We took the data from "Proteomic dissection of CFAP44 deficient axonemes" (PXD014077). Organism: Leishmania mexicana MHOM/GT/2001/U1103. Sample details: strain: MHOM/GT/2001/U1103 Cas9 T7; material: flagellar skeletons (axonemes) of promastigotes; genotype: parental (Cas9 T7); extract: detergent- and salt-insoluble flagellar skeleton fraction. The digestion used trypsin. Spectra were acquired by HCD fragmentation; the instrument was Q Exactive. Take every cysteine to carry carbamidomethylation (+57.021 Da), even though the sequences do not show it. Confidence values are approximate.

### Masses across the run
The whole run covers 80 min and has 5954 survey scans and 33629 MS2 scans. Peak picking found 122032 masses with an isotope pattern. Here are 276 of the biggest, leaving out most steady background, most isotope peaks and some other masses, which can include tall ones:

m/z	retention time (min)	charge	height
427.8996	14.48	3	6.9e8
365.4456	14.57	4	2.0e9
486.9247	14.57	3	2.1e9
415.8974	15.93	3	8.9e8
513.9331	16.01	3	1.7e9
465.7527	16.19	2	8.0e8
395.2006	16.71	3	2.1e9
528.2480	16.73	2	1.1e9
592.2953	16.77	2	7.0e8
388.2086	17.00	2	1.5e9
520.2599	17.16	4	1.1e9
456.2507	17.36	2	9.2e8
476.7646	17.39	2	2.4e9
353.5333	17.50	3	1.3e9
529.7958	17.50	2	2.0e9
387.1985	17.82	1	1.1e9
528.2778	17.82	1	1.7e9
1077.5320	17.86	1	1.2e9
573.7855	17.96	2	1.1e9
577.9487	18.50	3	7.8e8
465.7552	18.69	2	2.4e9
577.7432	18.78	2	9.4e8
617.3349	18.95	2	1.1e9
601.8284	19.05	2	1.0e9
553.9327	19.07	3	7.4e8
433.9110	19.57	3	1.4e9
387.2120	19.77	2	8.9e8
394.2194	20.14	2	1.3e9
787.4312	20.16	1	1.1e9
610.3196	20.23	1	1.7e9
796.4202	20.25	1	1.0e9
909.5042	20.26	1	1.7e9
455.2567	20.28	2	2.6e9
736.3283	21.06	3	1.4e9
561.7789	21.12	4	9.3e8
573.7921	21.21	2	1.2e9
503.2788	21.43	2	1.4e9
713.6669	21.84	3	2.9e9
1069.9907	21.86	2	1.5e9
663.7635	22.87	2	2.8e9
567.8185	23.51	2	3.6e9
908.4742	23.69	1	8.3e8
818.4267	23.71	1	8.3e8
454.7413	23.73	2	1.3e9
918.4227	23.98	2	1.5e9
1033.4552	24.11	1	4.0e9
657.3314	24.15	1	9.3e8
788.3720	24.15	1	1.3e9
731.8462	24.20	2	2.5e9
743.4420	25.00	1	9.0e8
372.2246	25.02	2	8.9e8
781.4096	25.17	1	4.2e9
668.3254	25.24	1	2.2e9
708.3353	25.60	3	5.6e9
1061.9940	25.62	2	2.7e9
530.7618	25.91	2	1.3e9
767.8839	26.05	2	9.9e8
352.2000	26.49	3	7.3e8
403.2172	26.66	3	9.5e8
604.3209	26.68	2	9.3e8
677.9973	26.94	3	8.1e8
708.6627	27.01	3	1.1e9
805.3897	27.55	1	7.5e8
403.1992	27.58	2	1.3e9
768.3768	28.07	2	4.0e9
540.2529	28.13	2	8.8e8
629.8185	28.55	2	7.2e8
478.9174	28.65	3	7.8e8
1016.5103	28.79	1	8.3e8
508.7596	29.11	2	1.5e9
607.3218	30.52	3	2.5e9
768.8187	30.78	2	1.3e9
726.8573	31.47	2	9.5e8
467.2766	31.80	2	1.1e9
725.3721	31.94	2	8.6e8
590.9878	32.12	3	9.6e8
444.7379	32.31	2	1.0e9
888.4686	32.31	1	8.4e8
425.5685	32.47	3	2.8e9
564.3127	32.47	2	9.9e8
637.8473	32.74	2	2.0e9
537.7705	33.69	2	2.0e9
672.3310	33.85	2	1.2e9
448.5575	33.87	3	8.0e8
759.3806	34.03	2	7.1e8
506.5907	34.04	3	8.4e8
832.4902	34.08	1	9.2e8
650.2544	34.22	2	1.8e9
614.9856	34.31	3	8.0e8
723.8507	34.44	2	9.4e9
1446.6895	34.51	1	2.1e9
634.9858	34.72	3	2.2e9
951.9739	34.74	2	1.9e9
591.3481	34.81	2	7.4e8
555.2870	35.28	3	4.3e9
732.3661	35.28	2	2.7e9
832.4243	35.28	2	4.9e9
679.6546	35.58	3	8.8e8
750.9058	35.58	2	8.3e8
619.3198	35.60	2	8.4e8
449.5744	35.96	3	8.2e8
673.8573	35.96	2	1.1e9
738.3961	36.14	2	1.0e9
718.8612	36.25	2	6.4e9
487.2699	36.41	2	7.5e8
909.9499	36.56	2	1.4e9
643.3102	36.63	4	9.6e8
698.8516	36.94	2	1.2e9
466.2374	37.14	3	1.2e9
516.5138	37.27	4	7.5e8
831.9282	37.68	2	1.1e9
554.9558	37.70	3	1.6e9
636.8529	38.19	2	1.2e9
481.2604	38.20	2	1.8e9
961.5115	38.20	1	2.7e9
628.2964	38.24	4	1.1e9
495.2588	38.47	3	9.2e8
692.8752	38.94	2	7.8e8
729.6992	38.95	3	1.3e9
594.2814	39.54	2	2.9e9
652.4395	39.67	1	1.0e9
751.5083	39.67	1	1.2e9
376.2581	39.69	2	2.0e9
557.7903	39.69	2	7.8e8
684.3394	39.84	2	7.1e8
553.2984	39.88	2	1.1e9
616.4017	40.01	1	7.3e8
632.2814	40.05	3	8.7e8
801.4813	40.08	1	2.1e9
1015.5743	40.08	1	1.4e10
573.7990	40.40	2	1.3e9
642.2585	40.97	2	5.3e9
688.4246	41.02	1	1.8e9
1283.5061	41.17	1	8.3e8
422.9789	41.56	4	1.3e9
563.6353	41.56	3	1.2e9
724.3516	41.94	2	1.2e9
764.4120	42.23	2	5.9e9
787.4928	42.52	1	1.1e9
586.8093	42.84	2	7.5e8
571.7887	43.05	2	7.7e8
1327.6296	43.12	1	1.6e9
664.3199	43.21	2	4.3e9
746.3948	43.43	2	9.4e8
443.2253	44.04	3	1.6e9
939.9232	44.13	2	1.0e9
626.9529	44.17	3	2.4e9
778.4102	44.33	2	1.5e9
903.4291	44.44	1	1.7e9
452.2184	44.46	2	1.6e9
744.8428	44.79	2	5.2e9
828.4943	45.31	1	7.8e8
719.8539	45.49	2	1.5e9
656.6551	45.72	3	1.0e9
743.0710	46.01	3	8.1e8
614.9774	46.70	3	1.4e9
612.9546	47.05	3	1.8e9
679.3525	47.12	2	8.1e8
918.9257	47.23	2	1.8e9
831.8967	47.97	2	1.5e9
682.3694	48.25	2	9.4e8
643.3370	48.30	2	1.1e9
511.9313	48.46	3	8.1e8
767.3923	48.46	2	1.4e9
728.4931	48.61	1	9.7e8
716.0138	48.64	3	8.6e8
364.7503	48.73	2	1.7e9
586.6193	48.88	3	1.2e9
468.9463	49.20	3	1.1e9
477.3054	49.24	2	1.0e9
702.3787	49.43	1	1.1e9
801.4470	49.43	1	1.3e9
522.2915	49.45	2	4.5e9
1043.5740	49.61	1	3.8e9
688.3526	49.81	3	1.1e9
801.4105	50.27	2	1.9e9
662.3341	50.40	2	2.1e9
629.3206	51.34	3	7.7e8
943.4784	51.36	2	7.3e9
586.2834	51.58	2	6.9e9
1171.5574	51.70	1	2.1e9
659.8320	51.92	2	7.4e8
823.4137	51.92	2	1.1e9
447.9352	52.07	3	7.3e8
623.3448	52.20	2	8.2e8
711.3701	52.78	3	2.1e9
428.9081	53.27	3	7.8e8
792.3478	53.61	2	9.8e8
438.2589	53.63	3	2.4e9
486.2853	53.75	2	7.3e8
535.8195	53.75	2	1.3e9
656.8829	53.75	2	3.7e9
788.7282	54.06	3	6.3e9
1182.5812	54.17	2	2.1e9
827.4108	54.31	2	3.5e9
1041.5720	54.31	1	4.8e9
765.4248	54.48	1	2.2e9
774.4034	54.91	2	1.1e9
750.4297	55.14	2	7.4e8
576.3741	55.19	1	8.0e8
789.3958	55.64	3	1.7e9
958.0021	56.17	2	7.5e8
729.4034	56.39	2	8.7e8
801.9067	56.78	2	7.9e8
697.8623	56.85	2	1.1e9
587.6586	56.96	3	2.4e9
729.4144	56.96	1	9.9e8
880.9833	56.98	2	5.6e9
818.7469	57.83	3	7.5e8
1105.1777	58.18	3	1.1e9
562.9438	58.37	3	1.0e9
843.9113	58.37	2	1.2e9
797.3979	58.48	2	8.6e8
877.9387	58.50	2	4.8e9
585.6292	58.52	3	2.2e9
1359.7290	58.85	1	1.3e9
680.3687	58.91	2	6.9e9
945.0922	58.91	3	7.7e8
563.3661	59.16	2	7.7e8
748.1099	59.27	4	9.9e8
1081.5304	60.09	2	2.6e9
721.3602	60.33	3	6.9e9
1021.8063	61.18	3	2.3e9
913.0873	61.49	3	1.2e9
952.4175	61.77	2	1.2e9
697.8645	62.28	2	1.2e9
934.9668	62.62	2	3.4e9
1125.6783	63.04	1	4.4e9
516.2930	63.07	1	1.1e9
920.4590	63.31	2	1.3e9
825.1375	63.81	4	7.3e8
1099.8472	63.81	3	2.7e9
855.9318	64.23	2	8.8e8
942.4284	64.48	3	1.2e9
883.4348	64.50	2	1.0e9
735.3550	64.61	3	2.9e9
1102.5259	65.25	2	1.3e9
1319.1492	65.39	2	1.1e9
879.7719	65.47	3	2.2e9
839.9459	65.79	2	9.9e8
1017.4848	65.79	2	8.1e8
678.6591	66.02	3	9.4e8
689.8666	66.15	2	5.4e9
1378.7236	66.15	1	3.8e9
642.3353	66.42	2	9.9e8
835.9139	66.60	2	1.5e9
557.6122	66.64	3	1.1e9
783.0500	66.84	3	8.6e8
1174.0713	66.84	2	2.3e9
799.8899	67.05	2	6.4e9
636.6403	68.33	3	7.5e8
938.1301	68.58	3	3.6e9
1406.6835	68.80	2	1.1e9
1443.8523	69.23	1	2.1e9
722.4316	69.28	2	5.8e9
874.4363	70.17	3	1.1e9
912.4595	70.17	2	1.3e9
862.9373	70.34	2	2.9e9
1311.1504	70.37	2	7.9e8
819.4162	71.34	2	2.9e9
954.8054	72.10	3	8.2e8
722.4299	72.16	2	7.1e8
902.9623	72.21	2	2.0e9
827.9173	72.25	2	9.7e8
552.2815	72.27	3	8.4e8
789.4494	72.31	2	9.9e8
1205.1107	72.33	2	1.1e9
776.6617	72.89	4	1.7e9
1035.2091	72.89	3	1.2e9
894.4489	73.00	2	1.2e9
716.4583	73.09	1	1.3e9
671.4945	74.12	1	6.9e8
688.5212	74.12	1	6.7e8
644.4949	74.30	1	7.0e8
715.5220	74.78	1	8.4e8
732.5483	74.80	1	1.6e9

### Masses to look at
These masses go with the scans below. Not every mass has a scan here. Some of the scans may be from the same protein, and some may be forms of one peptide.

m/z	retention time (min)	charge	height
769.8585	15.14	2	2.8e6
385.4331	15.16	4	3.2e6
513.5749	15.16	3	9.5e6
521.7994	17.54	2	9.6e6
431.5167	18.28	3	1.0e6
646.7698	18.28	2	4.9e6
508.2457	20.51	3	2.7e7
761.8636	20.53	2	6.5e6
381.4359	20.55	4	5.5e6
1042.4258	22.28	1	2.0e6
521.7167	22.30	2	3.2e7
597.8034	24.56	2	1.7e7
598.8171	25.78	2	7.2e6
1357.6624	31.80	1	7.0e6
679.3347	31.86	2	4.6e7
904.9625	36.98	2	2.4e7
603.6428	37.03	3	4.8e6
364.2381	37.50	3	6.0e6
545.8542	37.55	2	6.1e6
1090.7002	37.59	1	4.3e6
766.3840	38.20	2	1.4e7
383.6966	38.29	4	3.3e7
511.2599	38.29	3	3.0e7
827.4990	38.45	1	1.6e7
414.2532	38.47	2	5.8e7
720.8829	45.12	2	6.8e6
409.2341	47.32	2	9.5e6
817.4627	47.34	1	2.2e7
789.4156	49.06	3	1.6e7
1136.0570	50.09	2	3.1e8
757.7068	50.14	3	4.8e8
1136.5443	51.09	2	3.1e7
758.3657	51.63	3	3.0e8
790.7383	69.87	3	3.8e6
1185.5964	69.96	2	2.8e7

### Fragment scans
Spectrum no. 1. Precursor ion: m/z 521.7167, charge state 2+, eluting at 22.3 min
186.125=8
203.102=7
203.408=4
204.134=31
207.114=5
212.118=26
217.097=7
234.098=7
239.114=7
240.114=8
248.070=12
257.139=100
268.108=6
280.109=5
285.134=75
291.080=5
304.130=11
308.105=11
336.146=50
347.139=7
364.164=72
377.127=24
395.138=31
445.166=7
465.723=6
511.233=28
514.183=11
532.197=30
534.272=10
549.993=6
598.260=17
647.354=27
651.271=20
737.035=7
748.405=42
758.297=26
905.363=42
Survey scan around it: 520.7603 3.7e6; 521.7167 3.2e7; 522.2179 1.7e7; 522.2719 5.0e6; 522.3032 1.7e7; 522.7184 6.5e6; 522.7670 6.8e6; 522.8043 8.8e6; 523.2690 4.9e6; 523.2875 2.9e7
Peak assignments: 204.134 = y2; 364.164 = y3; 511.233 = y4; 598.260 = y5; 758.297 = y6; 905.363 = y7; 285.134 = b2; 445.166 = b3; 532.197 = b4; 186.125 = y2-H2O; 347.139 = y3-NH3; 514.183 = b4-H2O; 257.139 = a2; 248.070 = internal-CS; 280.109 = internal-FC-CO; 308.105 = internal-FC; 377.127 = internal-FCS-H2O; 395.138 = internal-FCS
Candidates, best first:
1. HFCSFCGK: 0.99

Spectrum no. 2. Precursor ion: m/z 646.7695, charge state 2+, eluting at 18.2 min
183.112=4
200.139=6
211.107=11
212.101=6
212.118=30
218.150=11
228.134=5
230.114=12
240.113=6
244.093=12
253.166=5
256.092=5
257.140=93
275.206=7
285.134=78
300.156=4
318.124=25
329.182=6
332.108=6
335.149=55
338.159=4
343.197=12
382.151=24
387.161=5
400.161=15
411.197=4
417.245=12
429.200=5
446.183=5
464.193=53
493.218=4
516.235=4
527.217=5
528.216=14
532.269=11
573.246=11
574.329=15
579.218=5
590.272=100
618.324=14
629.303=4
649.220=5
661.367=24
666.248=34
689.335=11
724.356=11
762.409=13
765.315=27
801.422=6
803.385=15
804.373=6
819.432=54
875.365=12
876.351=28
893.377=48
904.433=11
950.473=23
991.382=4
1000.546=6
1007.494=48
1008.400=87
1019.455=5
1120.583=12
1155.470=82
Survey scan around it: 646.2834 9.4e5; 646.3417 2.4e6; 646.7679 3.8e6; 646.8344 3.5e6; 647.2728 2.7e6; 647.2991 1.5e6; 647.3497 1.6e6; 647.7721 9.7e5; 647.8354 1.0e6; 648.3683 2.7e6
Peak assignments: 335.149 = y2; 464.193 = y3; 579.218 = y4; 666.248 = y5; 765.315 = y6; 893.377 = y7; 1008.400 = y8; 1155.470 = y9; 285.134 = b2; 400.161 = b3; 528.216 = b4; 318.124 = y2-NH3; 446.183 = y3-H2O; 649.220 = y5-NH3; 875.365 = y7-H2O; 876.351 = y7-NH3; 991.382 = y8-NH3; 382.151 = b3-H2O; 257.140 = a2; 200.139 = internal-QV-CO; 228.134 = internal-QV; 244.093 = internal-DQ; 332.108 = internal-SDE
Candidates, best first:
1. HFDQVSDECR: 0.99
Probably mixed in: TALGMGTSGGNAKK, 2+, precursor 646.83. Ions: 275.206 = y2; 343.197 = b4; 574.329 = y6; 762.409 = y8; 819.432 = y9; 950.473 = y10; 1007.494 = y11; 1120.583 = y12

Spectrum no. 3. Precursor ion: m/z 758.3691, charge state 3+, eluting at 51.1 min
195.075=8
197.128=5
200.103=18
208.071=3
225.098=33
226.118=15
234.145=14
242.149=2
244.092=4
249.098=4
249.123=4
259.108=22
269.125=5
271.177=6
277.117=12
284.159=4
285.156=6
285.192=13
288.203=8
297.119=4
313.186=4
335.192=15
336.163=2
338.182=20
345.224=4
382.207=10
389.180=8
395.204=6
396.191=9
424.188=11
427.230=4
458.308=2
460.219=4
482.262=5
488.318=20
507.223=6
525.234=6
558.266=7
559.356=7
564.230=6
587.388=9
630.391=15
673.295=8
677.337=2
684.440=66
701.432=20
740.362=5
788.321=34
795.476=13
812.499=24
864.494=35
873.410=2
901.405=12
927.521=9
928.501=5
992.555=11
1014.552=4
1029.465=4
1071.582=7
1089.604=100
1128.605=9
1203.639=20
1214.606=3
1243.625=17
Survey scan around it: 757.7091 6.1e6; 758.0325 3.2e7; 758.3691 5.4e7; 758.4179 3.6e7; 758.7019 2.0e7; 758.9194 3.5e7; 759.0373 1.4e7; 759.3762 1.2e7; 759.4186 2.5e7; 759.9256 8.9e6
Peak assignments: 288.203 = y2; 488.318 = y4; 587.388 = y5; 684.440 = y6; 812.499 = y7; 927.521 = y8; 1014.552 = y9; 1071.582 = y10; 1128.605 = y11; 1243.625 = y12; 225.098 = b2; 338.182 = b3; 395.204 = b4; 558.266 = b5; 673.295 = b6; 788.321 = b7; 901.405 = b8; 1029.465 = b9; 271.177 = y2-NH3; 285.192 = y5-H2O++; 795.476 = y7-NH3; 677.337 = y13-H2O++; 564.230 = b10-NH3++; 873.410 = a8; 197.128 = internal-PV; 226.118 = internal-QP; 242.149 = internal-LQ; 244.092 = internal-QN(deam); 284.159 = internal-PVS
Candidates, best first:
1. SHIGYDDLQN(deam)GGSDQPVSLLR as its M+1 isotope: 0.90

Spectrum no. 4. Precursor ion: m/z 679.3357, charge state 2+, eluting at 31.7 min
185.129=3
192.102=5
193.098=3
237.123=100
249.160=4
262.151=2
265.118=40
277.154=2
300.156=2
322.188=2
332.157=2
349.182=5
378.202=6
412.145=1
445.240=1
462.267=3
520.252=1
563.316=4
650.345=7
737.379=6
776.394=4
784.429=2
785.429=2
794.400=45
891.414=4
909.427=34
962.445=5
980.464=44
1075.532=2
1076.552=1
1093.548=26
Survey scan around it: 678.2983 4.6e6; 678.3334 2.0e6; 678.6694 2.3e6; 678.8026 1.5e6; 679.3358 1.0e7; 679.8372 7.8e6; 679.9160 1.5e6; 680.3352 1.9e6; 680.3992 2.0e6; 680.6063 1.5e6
Peak assignments: 262.151 = y2; 349.182 = y3; 462.267 = y4; 563.316 = y5; 650.345 = y6; 737.379 = y7; 794.400 = y8; 909.427 = y9; 980.464 = y10; 1093.548 = y11; 265.118 = b2; 378.202 = b3; 332.157 = y3-NH3; 445.240 = y4-NH3; 776.394 = y8-H2O; 891.414 = y9-H2O; 962.445 = y10-H2O; 1075.532 = y11-H2O; 237.123 = a2; 185.129 = internal-LA; 249.160 = internal-YL-CO; 277.154 = internal-YL; 300.156 = internal-LAD
Candidates, best first:
1. TYLADGSSTLSSR: 0.99

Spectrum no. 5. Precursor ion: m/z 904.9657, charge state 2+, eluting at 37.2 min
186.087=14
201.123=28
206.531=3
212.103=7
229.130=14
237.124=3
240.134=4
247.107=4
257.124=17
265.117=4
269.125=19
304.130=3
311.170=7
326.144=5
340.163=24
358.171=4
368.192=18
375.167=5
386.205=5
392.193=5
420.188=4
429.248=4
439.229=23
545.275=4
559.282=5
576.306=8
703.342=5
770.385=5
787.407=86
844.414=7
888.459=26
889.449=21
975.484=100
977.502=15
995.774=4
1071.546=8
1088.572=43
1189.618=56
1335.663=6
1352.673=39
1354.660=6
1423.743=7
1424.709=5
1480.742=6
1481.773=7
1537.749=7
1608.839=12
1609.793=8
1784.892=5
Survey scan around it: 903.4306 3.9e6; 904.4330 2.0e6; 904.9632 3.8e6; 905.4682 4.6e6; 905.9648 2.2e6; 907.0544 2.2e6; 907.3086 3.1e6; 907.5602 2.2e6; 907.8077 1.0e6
Peak assignments: 576.306 = y5; 787.407 = y7; 888.459 = y8; 975.484 = y9; 1088.572 = y10; 1189.618 = y11; 1352.673 = y12; 1423.743 = y13; 1480.742 = y14; 1537.749 = y15; 201.123 = b2; 386.205 = b5; 559.282 = y5-NH3; 770.385 = y7-NH3; 1071.546 = y10-NH3; 1335.663 = y12-NH3; 311.170 = b4-H2O; 368.192 = b5-H2O; 439.229 = b6-H2O; 703.342 = b8-H2O; 186.087 = internal-AGG; 212.103 = internal-PN; 237.124 = internal-YT-CO; 247.107 = internal-YT-H2O; 257.124 = internal-AGGA; 265.117 = internal-YT; 326.144 = internal-PNN
Candidates, best first:
1. TVAGGAYTLSTPNNSTVR: 0.99

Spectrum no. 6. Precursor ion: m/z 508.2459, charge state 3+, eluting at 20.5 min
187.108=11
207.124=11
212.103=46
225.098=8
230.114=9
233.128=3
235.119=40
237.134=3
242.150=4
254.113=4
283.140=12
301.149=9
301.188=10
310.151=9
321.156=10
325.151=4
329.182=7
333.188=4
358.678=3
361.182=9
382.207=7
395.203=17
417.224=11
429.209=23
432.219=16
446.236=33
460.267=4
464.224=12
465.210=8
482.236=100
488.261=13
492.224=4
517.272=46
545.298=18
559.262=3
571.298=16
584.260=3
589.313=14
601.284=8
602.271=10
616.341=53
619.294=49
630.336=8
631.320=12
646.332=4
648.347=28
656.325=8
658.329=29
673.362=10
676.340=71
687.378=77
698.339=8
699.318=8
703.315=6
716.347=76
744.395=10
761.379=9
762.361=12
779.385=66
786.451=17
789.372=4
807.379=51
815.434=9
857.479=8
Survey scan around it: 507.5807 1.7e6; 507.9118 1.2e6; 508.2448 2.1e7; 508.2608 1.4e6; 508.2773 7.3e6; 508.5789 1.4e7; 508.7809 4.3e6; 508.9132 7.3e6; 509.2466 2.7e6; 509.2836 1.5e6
Peak assignments: 395.203 = y3; 482.236 = y4; 619.294 = y5; 310.151 = y5++; 716.347 = y6; 358.678 = y6++; 417.224 = b3; 488.261 = b4; 589.313 = b5; 676.340 = b6; 807.379 = b7; 321.156 = y2-NH3; 464.224 = y4-H2O; 465.210 = y4-NH3; 601.284 = y5-H2O; 602.271 = y5-NH3; 301.149 = y5-H2O++; 698.339 = y6-H2O; 699.318 = y6-NH3; 237.134 = b2-NH3; 571.298 = b5-H2O; 658.329 = b6-H2O; 789.372 = b7-H2O; 460.267 = a4; 648.347 = a6; 779.385 = a7; 207.124 = internal-PH-CO; 225.098 = internal-HS; 235.119 = internal-PH
Candidates, best first:
1. RPYATSMPHSGYR: 0.99

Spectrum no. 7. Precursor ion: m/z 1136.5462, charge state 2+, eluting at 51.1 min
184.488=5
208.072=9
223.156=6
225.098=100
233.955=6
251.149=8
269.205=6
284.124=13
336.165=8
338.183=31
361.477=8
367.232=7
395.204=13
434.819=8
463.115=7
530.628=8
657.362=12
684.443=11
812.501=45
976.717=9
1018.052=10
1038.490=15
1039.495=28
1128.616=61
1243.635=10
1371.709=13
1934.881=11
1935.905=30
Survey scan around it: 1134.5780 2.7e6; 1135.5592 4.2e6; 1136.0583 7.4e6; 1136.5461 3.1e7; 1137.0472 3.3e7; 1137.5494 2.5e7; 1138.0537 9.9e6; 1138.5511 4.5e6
Peak assignments: 684.443 = y6; 812.501 = y7; 1128.616 = y11; 1243.635 = y12; 1371.709 = y13; 1934.881 = y18; 225.098 = b2; 338.183 = b3; 395.204 = b4; 223.156 = internal-HI-CO; 251.149 = internal-HI
Candidates, best first:
1. SHIGYDDLQN(deam)GGSDQPVSLLR: 0.90

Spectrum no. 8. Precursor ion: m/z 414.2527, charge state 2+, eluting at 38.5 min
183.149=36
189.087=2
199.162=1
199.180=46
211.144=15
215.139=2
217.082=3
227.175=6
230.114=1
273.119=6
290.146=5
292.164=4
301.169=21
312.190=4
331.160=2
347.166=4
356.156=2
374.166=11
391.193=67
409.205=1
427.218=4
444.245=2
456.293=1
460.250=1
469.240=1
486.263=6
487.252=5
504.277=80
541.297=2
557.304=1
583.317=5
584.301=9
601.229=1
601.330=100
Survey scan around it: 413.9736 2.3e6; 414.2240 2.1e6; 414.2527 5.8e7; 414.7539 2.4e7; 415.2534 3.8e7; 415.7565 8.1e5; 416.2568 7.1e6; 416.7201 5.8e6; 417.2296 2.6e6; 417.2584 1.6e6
Peak assignments: 290.146 = y2; 391.193 = y3; 504.277 = y4; 601.330 = y5; 301.169 = y5++; 227.175 = b2; 273.119 = y2-NH3; 374.166 = y3-NH3; 486.263 = y4-H2O; 487.252 = y4-NH3; 583.317 = y5-H2O; 584.301 = y5-NH3; 292.164 = y5-H2O++; 199.180 = a2; 183.149 = internal-LP-CO; 189.087 = internal-TD-CO; 211.144 = internal-LP; 215.139 = internal-LT; 217.082 = internal-TD; 312.190 = internal-PLT; 427.218 = internal-PLTD
Candidates, best first:
1. LLPLTDR: 0.99

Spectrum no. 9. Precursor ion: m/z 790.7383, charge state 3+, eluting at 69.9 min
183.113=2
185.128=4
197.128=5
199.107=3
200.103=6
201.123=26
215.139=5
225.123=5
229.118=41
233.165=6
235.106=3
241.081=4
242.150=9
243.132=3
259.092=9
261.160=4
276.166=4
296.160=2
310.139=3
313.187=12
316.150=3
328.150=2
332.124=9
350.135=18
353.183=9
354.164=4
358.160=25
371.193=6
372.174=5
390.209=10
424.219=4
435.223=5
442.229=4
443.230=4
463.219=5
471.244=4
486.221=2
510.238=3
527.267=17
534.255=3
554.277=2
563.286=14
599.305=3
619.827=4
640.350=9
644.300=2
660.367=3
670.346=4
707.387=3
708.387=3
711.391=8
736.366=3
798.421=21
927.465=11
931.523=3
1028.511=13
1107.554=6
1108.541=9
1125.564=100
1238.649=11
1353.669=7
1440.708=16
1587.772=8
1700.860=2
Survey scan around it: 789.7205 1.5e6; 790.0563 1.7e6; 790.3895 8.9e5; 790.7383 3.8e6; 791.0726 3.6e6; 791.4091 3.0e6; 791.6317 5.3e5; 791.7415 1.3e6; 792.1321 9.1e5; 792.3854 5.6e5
Peak assignments: 276.166 = y2; 390.209 = y3; 527.267 = y4; 640.350 = y5; 711.391 = y6; 798.421 = y7; 927.465 = y8; 1028.511 = y9; 1125.564 = y10; 563.286 = y10++; 1238.649 = y11; 619.827 = y11++; 1353.669 = y12; 1440.708 = y13; 1587.772 = y14; 1700.860 = y15; 229.118 = b2; 358.160 = b3; 471.244 = b4; 599.305 = b5; 670.346 = b6; 510.238 = y4-NH3; 1107.554 = y10-H2O; 1108.541 = y10-NH3; 554.277 = y10-H2O++; 201.123 = a2; 185.128 = internal-AL; 199.107 = internal-PT; 200.103 = internal-QA; 215.139 = internal-EL-CO; 225.123 = internal-EL-H2O; 233.165 = internal-LF-CO; 235.106 = internal-FS; 241.081 = internal-EE-H2O; 242.150 = internal-LQ; 243.132 = internal-EL; 259.092 = internal-EE; 261.160 = internal-LF; 310.139 = internal-PTE-H2O; 313.187 = internal-LQA; 316.150 = internal-SDL; 328.150 = internal-PTE; 332.124 = internal-FSD-H2O; 350.135 = internal-FSD; 353.183 = internal-ELQ-H2O; 354.164 = internal-EEL-H2O; 371.193 = internal-ELQ; 372.174 = internal-EEL; 442.229 = internal-ELQA; 463.219 = internal-LFSD; 486.221 = internal-PTESA
Candidates, best first:
1. VEELQALFSDLPTESALHNTR: 0.99

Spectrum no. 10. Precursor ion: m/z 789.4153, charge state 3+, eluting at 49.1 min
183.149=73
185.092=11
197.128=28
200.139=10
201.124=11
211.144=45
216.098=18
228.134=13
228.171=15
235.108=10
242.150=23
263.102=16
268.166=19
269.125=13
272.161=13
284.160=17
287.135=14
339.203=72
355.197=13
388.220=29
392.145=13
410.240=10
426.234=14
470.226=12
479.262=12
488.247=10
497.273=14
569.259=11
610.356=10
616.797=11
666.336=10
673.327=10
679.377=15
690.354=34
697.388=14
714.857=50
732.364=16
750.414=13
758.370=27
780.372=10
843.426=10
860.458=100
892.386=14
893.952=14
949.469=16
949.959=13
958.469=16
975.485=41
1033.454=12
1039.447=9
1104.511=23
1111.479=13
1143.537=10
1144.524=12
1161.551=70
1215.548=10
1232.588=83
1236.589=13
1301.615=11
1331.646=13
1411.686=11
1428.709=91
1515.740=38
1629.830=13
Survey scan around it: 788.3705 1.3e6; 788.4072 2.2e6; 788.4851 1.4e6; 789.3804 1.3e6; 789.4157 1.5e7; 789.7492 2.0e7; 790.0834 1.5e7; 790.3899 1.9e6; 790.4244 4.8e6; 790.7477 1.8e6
Peak assignments: 690.354 = y6; 860.458 = y8; 975.485 = y9; 488.247 = y9++; 1161.551 = y11; 1232.588 = y12; 616.797 = y12++; 1331.646 = y13; 666.336 = y13++; 1428.709 = y14; 714.857 = y14++; 1515.740 = y15; 758.370 = y15++; 893.952 = y18++; 242.150 = b3; 339.203 = b4; 673.327 = y6-NH3; 843.426 = y8-NH3; 1143.537 = y11-H2O; 1144.524 = y11-NH3; 1411.686 = y14-NH3; 949.469 = y19-NH3++; 183.149 = internal-PL-CO; 185.092 = internal-SP; 197.128 = internal-PV; 201.124 = internal-LS; 211.144 = internal-PL; 216.098 = internal-QS; 228.134 = internal-VAG; 268.166 = internal-PVA; 269.125 = internal-QSA-H2O; 272.161 = internal-SAL; 284.160 = internal-SPV; 287.135 = internal-QSA; 355.197 = internal-SPVA; 410.240 = internal-APLQ; 426.234 = internal-PLQS; 497.273 = internal-PLQSA; 569.259 = internal-PVAGED; 610.356 = internal-PLQSAL
Candidates, best first:
1. VAAPLQSALSPVAGEDGLSNRGEK: 0.99

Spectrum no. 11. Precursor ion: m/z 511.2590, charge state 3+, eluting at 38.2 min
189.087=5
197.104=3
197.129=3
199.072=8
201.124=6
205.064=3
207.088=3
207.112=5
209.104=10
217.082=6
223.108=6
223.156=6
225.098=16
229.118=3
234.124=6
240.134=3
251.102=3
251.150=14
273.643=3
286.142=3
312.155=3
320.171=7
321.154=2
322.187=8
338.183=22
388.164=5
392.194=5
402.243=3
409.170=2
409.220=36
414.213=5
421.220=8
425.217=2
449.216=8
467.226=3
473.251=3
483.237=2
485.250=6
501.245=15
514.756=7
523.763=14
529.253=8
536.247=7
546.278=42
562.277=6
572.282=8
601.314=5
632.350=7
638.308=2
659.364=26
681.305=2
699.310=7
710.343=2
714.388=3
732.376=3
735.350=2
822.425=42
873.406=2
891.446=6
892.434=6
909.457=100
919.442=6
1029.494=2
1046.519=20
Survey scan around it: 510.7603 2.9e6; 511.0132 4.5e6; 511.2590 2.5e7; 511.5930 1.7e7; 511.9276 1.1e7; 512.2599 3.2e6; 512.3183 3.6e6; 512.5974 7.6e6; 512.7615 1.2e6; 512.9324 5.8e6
Peak assignments: 338.183 = y2; 409.220 = y3; 546.278 = y4; 273.643 = y4++; 659.364 = y5; 822.425 = y6; 909.457 = y7; 1046.519 = y8; 523.763 = y8++; 286.142 = b3; 710.343 = b7; 873.406 = b8; 562.277 = b10++; 320.171 = y2-H2O; 321.154 = y2-NH3; 392.194 = y3-NH3; 529.253 = y4-NH3; 891.446 = y7-H2O; 892.434 = y7-NH3; 1029.494 = y8-NH3; 514.756 = y8-H2O++; 189.087 = internal-ES-CO; 197.104 = internal-HS-CO; 199.072 = internal-ES-H2O; 201.124 = internal-SL; 207.088 = internal-HS-H2O; 209.104 = internal-HA; 217.082 = internal-ES; 223.108 = internal-SY-CO; 223.156 = internal-LH-CO; 225.098 = internal-HS; 229.118 = internal-VE; 251.102 = internal-SY; 251.150 = internal-LH; 322.187 = internal-LHA; 388.164 = internal-HSY; 414.213 = internal-YLH; 425.217 = internal-SLHS; 467.226 = internal-ESLH; 485.250 = internal-YLHA; 501.245 = internal-LHSY
Candidates, best first:
1. GVESLHSYLHAYR: 0.99

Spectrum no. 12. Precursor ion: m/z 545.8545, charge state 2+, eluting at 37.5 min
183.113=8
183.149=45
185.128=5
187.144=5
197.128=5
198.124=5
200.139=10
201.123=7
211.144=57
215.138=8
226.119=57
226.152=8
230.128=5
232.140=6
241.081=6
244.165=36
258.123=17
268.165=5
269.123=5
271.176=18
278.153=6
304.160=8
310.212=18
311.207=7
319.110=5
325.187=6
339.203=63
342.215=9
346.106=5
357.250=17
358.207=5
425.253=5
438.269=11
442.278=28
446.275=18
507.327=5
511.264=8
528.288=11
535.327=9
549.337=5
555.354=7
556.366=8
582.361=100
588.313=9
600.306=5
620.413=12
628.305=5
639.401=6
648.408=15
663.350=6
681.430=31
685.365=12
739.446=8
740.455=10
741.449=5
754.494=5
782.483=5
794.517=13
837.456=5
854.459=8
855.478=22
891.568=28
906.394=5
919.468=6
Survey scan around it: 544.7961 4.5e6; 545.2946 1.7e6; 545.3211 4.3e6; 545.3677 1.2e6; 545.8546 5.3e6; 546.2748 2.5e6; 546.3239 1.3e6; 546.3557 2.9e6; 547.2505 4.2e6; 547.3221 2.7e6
Peak assignments: 244.165 = y2; 357.250 = y3; 582.361 = y5; 681.430 = y6; 794.517 = y7; 891.568 = y8; 200.139 = b2; 183.113 = b2-NH3; 310.212 = internal-PLV; 325.187 = internal-VPQ; 339.203 = internal-PQL; 438.269 = internal-LVPQ; 535.327 = internal-PLVPQ; 648.408 = internal-PLVPQL
Candidates, best first:
1. AKPLVPQLPK: 0.99

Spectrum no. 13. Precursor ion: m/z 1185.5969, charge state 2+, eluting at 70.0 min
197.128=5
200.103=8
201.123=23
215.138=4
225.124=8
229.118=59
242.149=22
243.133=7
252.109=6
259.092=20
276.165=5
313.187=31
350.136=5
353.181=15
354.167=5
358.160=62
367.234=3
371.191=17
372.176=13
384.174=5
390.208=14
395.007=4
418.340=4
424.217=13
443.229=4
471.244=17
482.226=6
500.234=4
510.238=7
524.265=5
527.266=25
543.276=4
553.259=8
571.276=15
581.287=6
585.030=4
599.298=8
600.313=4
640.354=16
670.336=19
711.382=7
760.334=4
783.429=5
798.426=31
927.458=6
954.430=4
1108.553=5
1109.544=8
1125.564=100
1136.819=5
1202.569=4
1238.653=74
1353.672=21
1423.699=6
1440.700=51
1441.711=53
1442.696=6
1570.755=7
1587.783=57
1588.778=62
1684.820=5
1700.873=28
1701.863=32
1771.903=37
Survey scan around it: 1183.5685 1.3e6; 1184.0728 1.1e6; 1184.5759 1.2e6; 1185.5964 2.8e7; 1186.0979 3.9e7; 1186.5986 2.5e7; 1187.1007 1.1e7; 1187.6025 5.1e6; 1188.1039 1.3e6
The same neutral mass as scan 9, at another charge and at about the same time. Recurring here: that scan's y7, y8, y10, y11, y12, y13, y14 and y15.
Peak assignments: 276.165 = y2; 390.208 = y3; 527.266 = y4; 640.354 = y5; 711.382 = y6; 798.426 = y7; 927.458 = y8; 1125.564 = y10; 1238.653 = y11; 1353.672 = y12; 1440.700 = y13; 1587.783 = y14; 1700.873 = y15; 1771.903 = y16; 229.118 = b2; 358.160 = b3; 471.244 = b4; 599.298 = b5; 670.336 = b6; 783.429 = b7; 510.238 = y4-NH3; 1108.553 = y10-NH3; 1423.699 = y13-NH3; 1570.755 = y14-NH3; 581.287 = b5-H2O; 201.123 = a2; 200.103 = internal-QA; 215.138 = internal-EL-CO; 225.124 = internal-EL-H2O; 242.149 = internal-LQ; 243.133 = internal-EL; 252.109 = internal-HN; 259.092 = internal-EE; 313.187 = internal-LQA; 350.136 = internal-FSD; 353.181 = internal-ELQ-H2O; 354.167 = internal-EEL-H2O; 371.191 = internal-ELQ; 372.176 = internal-EEL; 500.234 = internal-EELQ; 1441.711 = y13 iso1; 1588.778 = y14 iso1; 1701.863 = y15 iso1
Candidates, best first:
1. VEELQALFSDLPTESALHNTR: 0.99

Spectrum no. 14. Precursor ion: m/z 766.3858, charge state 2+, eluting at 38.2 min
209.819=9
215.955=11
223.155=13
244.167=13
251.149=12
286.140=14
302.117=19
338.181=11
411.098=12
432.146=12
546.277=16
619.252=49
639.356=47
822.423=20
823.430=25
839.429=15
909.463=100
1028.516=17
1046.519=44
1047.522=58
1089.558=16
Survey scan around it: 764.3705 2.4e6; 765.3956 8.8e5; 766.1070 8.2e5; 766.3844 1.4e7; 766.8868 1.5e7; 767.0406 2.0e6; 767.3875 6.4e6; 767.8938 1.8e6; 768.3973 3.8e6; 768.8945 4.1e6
Same neutral mass as scan 11, in a different charge state and at about the same time. Shared peaks include scan 11's b3, y2, y4, y6, y7 and y8.
Peak assignments: 338.181 = y2; 546.277 = y4; 822.423 = y6; 909.463 = y7; 1046.519 = y8; 286.140 = b3; 1028.516 = y8-H2O; 223.155 = internal-LH-CO; 251.149 = internal-LH
Candidates, best first:
1. GVESLHSYLHAYR: 0.99

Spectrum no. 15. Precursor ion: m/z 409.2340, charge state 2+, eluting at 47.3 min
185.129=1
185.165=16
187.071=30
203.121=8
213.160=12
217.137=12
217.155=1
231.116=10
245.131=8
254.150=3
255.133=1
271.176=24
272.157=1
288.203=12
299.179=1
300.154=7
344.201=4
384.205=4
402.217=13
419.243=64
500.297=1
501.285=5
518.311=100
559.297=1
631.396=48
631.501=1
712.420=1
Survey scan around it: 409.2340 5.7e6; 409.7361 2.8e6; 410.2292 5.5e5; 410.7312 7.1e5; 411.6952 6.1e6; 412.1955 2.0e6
Peak assignments: 288.203 = y2; 419.243 = y3; 518.311 = y4; 631.396 = y5; 187.071 = b2; 300.154 = b3; 271.176 = y2-NH3; 402.217 = y3-NH3; 501.285 = y4-NH3; 272.157 = a3; 185.129 = internal-AL; 185.165 = internal-LV-CO; 203.121 = internal-VM-CO; 213.160 = internal-LV; 217.137 = internal-ML-CO; 231.116 = internal-VM; 245.131 = internal-ML; 344.201 = internal-LVM
Candidates, best first:
1. DALVMLR: 0.99

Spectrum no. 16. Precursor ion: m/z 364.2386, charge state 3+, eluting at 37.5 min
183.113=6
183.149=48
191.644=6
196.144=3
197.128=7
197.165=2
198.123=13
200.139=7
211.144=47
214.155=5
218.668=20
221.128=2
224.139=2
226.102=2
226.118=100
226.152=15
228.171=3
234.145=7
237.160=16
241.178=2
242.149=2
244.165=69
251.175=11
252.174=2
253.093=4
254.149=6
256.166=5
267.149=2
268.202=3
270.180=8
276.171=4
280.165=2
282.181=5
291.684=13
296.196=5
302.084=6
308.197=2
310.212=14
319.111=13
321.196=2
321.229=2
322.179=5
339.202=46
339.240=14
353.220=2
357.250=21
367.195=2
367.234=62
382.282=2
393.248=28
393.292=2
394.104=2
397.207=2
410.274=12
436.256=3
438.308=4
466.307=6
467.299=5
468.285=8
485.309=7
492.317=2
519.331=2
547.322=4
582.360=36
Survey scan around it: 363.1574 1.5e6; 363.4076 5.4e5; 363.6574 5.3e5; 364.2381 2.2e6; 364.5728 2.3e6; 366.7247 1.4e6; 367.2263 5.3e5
The same neutral mass as scan 12, in a different charge state and at about the same time. The peaks in common include that scan's b2, y2, y3 and y5.
Peak assignments: 244.165 = y2; 357.250 = y3; 485.309 = y4; 582.360 = y5; 291.684 = y5++; 200.139 = b2; 410.274 = b4; 339.240 = y3-H2O; 467.299 = y4-H2O; 468.285 = y4-NH3; 183.113 = b2-NH3; 280.165 = b3-NH3; 393.248 = b4-NH3; 197.128 = b4-NH3++; 492.317 = b5-NH3; 382.282 = a4; 310.212 = internal-PLV; 339.202 = internal-PQL; 436.256 = internal-PQLP; 438.308 = internal-KPLV
Candidates, best first:
1. AKPLVPQLPK: 0.99

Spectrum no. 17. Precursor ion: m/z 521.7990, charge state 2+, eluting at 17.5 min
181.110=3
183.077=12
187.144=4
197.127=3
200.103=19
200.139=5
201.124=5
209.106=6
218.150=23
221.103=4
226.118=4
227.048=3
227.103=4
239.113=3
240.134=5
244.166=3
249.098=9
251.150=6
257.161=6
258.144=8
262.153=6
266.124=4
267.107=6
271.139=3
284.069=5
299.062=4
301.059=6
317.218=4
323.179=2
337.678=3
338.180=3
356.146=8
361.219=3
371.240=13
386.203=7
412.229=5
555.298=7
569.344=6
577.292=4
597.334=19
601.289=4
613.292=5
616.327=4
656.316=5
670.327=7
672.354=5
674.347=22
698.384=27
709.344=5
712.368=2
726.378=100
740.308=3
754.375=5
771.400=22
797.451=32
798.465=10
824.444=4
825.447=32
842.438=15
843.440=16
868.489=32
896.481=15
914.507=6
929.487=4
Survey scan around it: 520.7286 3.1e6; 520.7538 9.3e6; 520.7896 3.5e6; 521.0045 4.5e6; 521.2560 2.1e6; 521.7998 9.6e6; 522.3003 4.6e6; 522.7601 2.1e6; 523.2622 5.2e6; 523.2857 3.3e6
Peak assignments: 218.150 = y2; 317.218 = y3; 672.354 = y6; 371.240 = b3; 597.334 = b5; 726.378 = b6; 825.447 = b7; 896.481 = b8; 200.139 = y2-H2O; 201.124 = y2-NH3; 197.127 = b2-H2O; 709.344 = b6-NH3; 187.144 = a2; 569.344 = a5; 698.384 = a6; 797.451 = a7; 868.489 = a8; 356.146 = internal-PEE
Candidates, best first:
1. LTRPEEVAK: 0.99

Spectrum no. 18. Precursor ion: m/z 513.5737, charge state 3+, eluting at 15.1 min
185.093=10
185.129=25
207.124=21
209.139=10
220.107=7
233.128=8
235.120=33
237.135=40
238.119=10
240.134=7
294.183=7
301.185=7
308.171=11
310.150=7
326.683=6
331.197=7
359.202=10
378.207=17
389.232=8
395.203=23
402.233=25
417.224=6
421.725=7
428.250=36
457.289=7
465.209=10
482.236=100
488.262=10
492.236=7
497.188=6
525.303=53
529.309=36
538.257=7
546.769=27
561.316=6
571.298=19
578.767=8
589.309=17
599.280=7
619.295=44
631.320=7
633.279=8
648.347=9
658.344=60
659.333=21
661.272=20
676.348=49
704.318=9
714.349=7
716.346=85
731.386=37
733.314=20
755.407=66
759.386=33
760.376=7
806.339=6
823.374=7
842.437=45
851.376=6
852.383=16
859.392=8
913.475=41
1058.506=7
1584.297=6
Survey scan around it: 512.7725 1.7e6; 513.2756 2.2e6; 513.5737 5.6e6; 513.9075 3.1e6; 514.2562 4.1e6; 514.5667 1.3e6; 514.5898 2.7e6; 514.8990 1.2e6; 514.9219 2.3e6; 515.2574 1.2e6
Against scan 6, this peptide measures about 15.98 Da heavier. Recurring here: scan 6's b4, b5, b6, y3, y4, y5, y5++ and y6. Moved by the same mass: scan 6's b7 to 823.374.
Peak assignments: 395.203 = y3; 482.236 = y4; 619.295 = y5; 310.150 = y5++; 716.346 = y6; 417.224 = b3; 488.262 = b4; 589.309 = b5; 676.348 = b6; 823.374 = b7; 465.209 = y4-NH3; 1058.506 = y10-CH4SO; 237.135 = b2-NH3; 571.298 = b5-H2O; 389.232 = a3; 561.316 = a5; 648.347 = a6
Candidates, best first:
1. RPYATSM(ox)PHSGYR: 0.90

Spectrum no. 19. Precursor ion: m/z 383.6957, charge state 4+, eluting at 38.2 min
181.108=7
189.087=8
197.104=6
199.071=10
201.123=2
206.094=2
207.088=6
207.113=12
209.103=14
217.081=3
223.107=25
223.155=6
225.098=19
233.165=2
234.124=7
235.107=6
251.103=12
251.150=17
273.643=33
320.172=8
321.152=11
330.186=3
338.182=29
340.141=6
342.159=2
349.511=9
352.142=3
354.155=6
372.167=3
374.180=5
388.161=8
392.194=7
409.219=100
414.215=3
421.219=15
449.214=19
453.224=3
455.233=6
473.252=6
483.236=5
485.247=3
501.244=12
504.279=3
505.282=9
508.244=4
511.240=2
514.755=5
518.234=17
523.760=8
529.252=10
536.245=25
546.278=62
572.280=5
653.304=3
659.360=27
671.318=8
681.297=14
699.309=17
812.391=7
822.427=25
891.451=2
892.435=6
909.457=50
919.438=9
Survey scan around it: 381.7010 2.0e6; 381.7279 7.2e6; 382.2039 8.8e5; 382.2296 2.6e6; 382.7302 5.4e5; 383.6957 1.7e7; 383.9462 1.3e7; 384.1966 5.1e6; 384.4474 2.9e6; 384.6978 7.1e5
Same neutral mass as scan 11, in a different charge state and at about the same time. Recurring here: scan 11's y2, y3, y4, y4++, y5, y6, y7 and y8++.
Peak assignments: 338.182 = y2; 409.219 = y3; 546.278 = y4; 273.643 = y4++; 659.360 = y5; 330.186 = y5++; 822.427 = y6; 909.457 = y7; 455.233 = y7++; 523.760 = y8++; 349.511 = y8+++; 453.224 = b12+++; 320.172 = y2-H2O; 321.152 = y2-NH3; 392.194 = y3-NH3; 529.252 = y4-NH3; 891.451 = y7-H2O; 892.435 = y7-NH3; 514.755 = y8-H2O++; 181.108 = internal-HA-CO; 189.087 = internal-ES-CO; 197.104 = internal-HS-CO; 199.071 = internal-ES-H2O; 201.123 = internal-SL; 207.088 = internal-HS-H2O; 207.113 = internal-AY-CO; 209.103 = internal-HA; 217.081 = internal-ES; 223.107 = internal-SY-CO; 223.155 = internal-LH-CO; 225.098 = internal-HS; 235.107 = internal-AY; 251.103 = internal-SY; 251.150 = internal-LH; 372.167 = internal-HAY; 388.161 = internal-HSY; 414.215 = internal-YLH; 485.247 = internal-YLHA; 501.244 = internal-LHSY
Candidates, best first:
1. GVESLHSYLHAYR: 0.99

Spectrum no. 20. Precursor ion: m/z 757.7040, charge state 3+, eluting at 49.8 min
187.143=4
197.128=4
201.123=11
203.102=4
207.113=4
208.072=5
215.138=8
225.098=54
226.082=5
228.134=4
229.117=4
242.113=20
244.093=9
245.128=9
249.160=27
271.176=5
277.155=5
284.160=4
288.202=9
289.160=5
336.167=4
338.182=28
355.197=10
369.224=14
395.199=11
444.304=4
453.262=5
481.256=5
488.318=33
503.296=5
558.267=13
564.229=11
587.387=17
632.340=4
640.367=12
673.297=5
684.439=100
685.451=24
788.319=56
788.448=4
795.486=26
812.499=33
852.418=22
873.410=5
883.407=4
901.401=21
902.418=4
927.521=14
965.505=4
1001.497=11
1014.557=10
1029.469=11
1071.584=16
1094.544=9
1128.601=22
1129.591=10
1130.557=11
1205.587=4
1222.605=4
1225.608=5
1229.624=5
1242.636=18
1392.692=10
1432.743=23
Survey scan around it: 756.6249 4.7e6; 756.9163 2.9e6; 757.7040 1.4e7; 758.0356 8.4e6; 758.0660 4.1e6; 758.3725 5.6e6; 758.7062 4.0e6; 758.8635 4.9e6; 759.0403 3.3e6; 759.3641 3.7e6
Relative to scan 7, the neutral mass is about 0.99 Da lighter. Shared peaks include scan 7's b2, b3, b4, y6, y7 and y11. Moved by the same mass: that scan's y12 to 1242.636.
Peak assignments: 288.202 = y2; 488.318 = y4; 587.387 = y5; 684.439 = y6; 812.499 = y7; 927.521 = y8; 1014.557 = y9; 1071.584 = y10; 1128.601 = y11; 1242.636 = y12; 225.098 = b2; 338.182 = b3; 395.199 = b4; 558.267 = b5; 673.297 = b6; 788.319 = b7; 901.401 = b8; 1029.469 = b9; 271.176 = y2-NH3; 1225.608 = y12-NH3; 873.410 = a8; 197.128 = internal-PV; 201.123 = internal-SL; 229.117 = internal-DL; 244.093 = internal-DQ; 284.160 = internal-PVS
Candidates, best first:
1. SHIGYDDLQNGGSDQPVSLLR: 0.99
Probably mixed in: TEKPFVHPLQELGYESVAAR, 3+, precursor 757.73. Ions: 503.296 = y5; 632.340 = y6; 852.418 = y8; 965.505 = y9; 1094.544 = y10; 1222.605 = y11; 1432.743 = y13

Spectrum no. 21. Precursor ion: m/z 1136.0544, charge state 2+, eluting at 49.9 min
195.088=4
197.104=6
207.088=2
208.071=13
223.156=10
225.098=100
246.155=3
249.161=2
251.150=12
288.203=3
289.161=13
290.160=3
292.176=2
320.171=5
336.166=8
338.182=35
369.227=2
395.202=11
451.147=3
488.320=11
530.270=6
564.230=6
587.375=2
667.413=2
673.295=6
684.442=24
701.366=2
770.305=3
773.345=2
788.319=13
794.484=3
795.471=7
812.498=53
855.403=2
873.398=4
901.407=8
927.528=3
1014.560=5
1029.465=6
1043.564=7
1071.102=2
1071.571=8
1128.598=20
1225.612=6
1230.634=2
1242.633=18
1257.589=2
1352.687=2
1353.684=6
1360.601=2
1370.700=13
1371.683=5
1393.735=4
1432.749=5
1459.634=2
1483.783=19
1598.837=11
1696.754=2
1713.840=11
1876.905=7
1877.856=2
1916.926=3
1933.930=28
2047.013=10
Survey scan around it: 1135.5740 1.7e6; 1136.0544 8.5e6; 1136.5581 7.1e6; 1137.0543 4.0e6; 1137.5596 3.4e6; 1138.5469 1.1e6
Same neutral mass as scan 20, in a different charge state and at about the same time. The peaks in common include that scan's y4, y6, y7, y8, y9, y10, y11 and y12.
Peak assignments: 288.203 = y2; 488.320 = y4; 684.442 = y6; 812.498 = y7; 927.528 = y8; 1014.560 = y9; 1071.571 = y10; 1128.598 = y11; 1242.633 = y12; 1370.700 = y13; 1483.783 = y14; 1713.840 = y16; 1876.905 = y17; 1933.930 = y18; 2047.013 = y19; 225.098 = b2; 338.182 = b3; 395.202 = b4; 673.295 = b6; 788.319 = b7; 901.407 = b8; 1029.465 = b9; 667.413 = y6-NH3; 794.484 = y7-H2O; 795.471 = y7-NH3; 1225.612 = y12-NH3; 1352.687 = y13-H2O; 1353.684 = y13-NH3; 207.088 = b2-H2O; 320.171 = b3-H2O; 770.305 = b7-H2O; 197.104 = a2; 223.156 = internal-HI-CO; 251.150 = internal-HI; 451.147 = internal-GYDD
Candidates, best first:
1. SHIGYDDLQNGGSDQPVSLLR: 0.99

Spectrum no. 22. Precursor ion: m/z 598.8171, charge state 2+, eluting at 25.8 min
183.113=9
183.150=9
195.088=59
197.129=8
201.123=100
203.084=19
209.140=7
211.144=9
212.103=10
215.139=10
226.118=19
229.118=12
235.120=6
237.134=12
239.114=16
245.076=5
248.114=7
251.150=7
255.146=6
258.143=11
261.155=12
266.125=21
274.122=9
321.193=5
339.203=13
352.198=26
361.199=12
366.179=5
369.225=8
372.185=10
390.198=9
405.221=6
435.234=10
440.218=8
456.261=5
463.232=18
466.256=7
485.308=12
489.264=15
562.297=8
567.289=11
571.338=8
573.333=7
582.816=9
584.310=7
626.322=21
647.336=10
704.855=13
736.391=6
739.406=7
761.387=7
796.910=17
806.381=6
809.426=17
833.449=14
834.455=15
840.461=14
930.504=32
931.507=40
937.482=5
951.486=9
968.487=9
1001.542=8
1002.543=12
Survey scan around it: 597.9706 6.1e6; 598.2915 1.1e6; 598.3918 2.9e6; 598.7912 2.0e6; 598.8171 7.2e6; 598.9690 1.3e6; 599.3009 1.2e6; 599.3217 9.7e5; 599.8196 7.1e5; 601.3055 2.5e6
Peak assignments: 261.155 = y2; 390.198 = y3; 489.264 = y4; 626.322 = y5; 739.406 = y6; 840.461 = y7; 229.118 = b2; 372.185 = y3-H2O; 361.199 = y6-H2O++; 951.486 = y8-NH3; 440.218 = b4-H2O; 201.123 = a2; 352.198 = internal-TLH; 366.179 = internal-HVE
Candidates, best first:
1. DIQTLHVENK: 0.99

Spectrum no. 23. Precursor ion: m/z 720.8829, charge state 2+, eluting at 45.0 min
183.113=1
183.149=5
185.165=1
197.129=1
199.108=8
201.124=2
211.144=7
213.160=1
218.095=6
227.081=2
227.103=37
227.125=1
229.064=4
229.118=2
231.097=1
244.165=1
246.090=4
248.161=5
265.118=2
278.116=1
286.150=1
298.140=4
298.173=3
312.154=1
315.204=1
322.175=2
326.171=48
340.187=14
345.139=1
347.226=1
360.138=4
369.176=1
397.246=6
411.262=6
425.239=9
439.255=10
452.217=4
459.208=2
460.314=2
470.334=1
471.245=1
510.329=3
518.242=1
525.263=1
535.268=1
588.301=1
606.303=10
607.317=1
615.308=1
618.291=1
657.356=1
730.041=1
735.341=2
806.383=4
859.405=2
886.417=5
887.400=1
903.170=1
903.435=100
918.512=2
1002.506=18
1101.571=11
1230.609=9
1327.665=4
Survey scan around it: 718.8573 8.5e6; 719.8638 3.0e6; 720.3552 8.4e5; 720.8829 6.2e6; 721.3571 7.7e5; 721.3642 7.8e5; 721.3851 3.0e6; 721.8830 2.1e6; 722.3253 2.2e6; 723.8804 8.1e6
Peak assignments: 535.268 = y4; 606.303 = y5; 735.341 = y6; 806.383 = y7; 903.435 = y8; 452.217 = y8++; 1002.506 = y9; 1101.571 = y10; 1230.609 = y11; 1327.665 = y12; 211.144 = b2; 340.187 = b3; 439.255 = b4; 286.150 = y2-NH3; 518.242 = y4-NH3; 322.175 = b3-H2O; 183.149 = a2; 411.262 = a4; 197.129 = internal-VP; 199.108 = internal-PE-CO; 201.124 = internal-EV-CO; 227.103 = internal-PE; 229.118 = internal-EV; 298.140 = internal-PAE; 326.171 = internal-PEV; 369.176 = internal-PAEA; 425.239 = internal-PEVV
Candidates, best first:
1. IPEVVPAEATMQR: 0.99

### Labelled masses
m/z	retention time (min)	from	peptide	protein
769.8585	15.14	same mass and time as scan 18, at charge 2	RPYATSM(ox)PHSGYR	Paraflagellar rod protein (E9AL41)
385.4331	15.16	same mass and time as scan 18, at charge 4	RPYATSM(ox)PHSGYR	Paraflagellar rod protein (E9AL41)
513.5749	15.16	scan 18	RPYATSM(ox)PHSGYR	Paraflagellar rod protein (E9AL41)
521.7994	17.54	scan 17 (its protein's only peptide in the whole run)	LTRPEEVAK	Leucine-rich repeat protein (LRRP) (E9ASS6) (rests on one peptide)
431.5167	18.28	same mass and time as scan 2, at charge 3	HFDQVSDECR	Uncharacterized protein (E9B6H1)
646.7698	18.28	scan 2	HFDQVSDECR	Uncharacterized protein (E9B6H1)
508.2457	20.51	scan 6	RPYATSMPHSGYR	Paraflagellar rod protein (E9AL41)
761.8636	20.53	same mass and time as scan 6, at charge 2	RPYATSMPHSGYR	Paraflagellar rod protein (E9AL41)
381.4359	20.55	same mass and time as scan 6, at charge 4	RPYATSMPHSGYR	Paraflagellar rod protein (E9AL41)
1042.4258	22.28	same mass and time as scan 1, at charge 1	HFCSFCGK	60S ribosomal protein L37a (E9ASW6)
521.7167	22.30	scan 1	HFCSFCGK	60S ribosomal protein L37a (E9ASW6)
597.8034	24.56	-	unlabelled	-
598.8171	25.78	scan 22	DIQTLHVENK	Uncharacterized protein (E9B6H1)
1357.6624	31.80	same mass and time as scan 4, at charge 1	TYLADGSSTLSSR	Paraflagellar rod protein (E9AL41)
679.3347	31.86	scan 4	TYLADGSSTLSSR	Paraflagellar rod protein (E9AL41)
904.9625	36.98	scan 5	TVAGGAYTLSTPNNSTVR	60S ribosomal protein L37a (E9ASW6)
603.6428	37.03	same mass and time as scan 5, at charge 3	TVAGGAYTLSTPNNSTVR	60S ribosomal protein L37a (E9ASW6)
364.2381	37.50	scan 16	AKPLVPQLPK	Paraflagellar rod protein (E9AL41)
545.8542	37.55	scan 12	AKPLVPQLPK	Paraflagellar rod protein (E9AL41)
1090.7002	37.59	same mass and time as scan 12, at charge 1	AKPLVPQLPK	Paraflagellar rod protein (E9AL41)
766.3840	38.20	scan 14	GVESLHSYLHAYR	Paraflagellar rod protein (E9AL41)
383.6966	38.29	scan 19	GVESLHSYLHAYR	Paraflagellar rod protein (E9AL41)
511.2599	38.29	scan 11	GVESLHSYLHAYR	Paraflagellar rod protein (E9AL41)
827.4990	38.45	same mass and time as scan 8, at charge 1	LLPLTDR	Paraflagellar rod protein (E9AL41)
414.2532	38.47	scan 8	LLPLTDR	Paraflagellar rod protein (E9AL41)
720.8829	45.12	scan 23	IPEVVPAEATMQR	Uncharacterized protein (E9B6H1)
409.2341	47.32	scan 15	DALVMLR	Paraflagellar rod protein (E9AL41)
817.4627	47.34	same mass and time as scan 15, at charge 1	DALVMLR	Paraflagellar rod protein (E9AL41)
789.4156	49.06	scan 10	VAAPLQSALSPVAGEDGLSNRGEK	Uncharacterized protein (E9B6H1)
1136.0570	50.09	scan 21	SHIGYDDLQNGGSDQPVSLLR	Paraflagellar rod protein (E9AL41)
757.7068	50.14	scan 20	SHIGYDDLQNGGSDQPVSLLR	Paraflagellar rod protein (E9AL41)
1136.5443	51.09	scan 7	SHIGYDDLQN(deam)GGSDQPVSLLR	Paraflagellar rod protein (E9AL41)
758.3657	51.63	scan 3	SHIGYDDLQN(deam)GGSDQPVSLLR as its M+1 isotope	Paraflagellar rod protein (E9AL41)
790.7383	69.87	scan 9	VEELQALFSDLPTESALHNTR	Paraflagellar rod protein (E9AL41)
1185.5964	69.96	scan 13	VEELQALFSDLPTESALHNTR	Paraflagellar rod protein (E9AL41)

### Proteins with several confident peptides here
- Scans 1 and 5: 2 peptides of 60S ribosomal protein L37a (LMXM_21_1820, E9ASW6). These scans cover residues 37-44 and 63-80 of its 92 residues.
- Scans 2, 10, 22 and 23: 4 peptides of Uncharacterized protein (LMXM_34_2920, E9B6H1). These scans cover residues 82-105, 313-322, 345-354 and 721-733 of its 1173 residues.
- Scans 3, 4, 6, 7, 8, 9, 11, 12, 13, 14, 15, 16, 18, 19, 20 and 21: 8 peptides of Paraflagellar rod protein (LMXM_07_0310, E9AL41). These scans cover residues 6-56, 62-74, 82-88 and 137-170 of its 808 residues.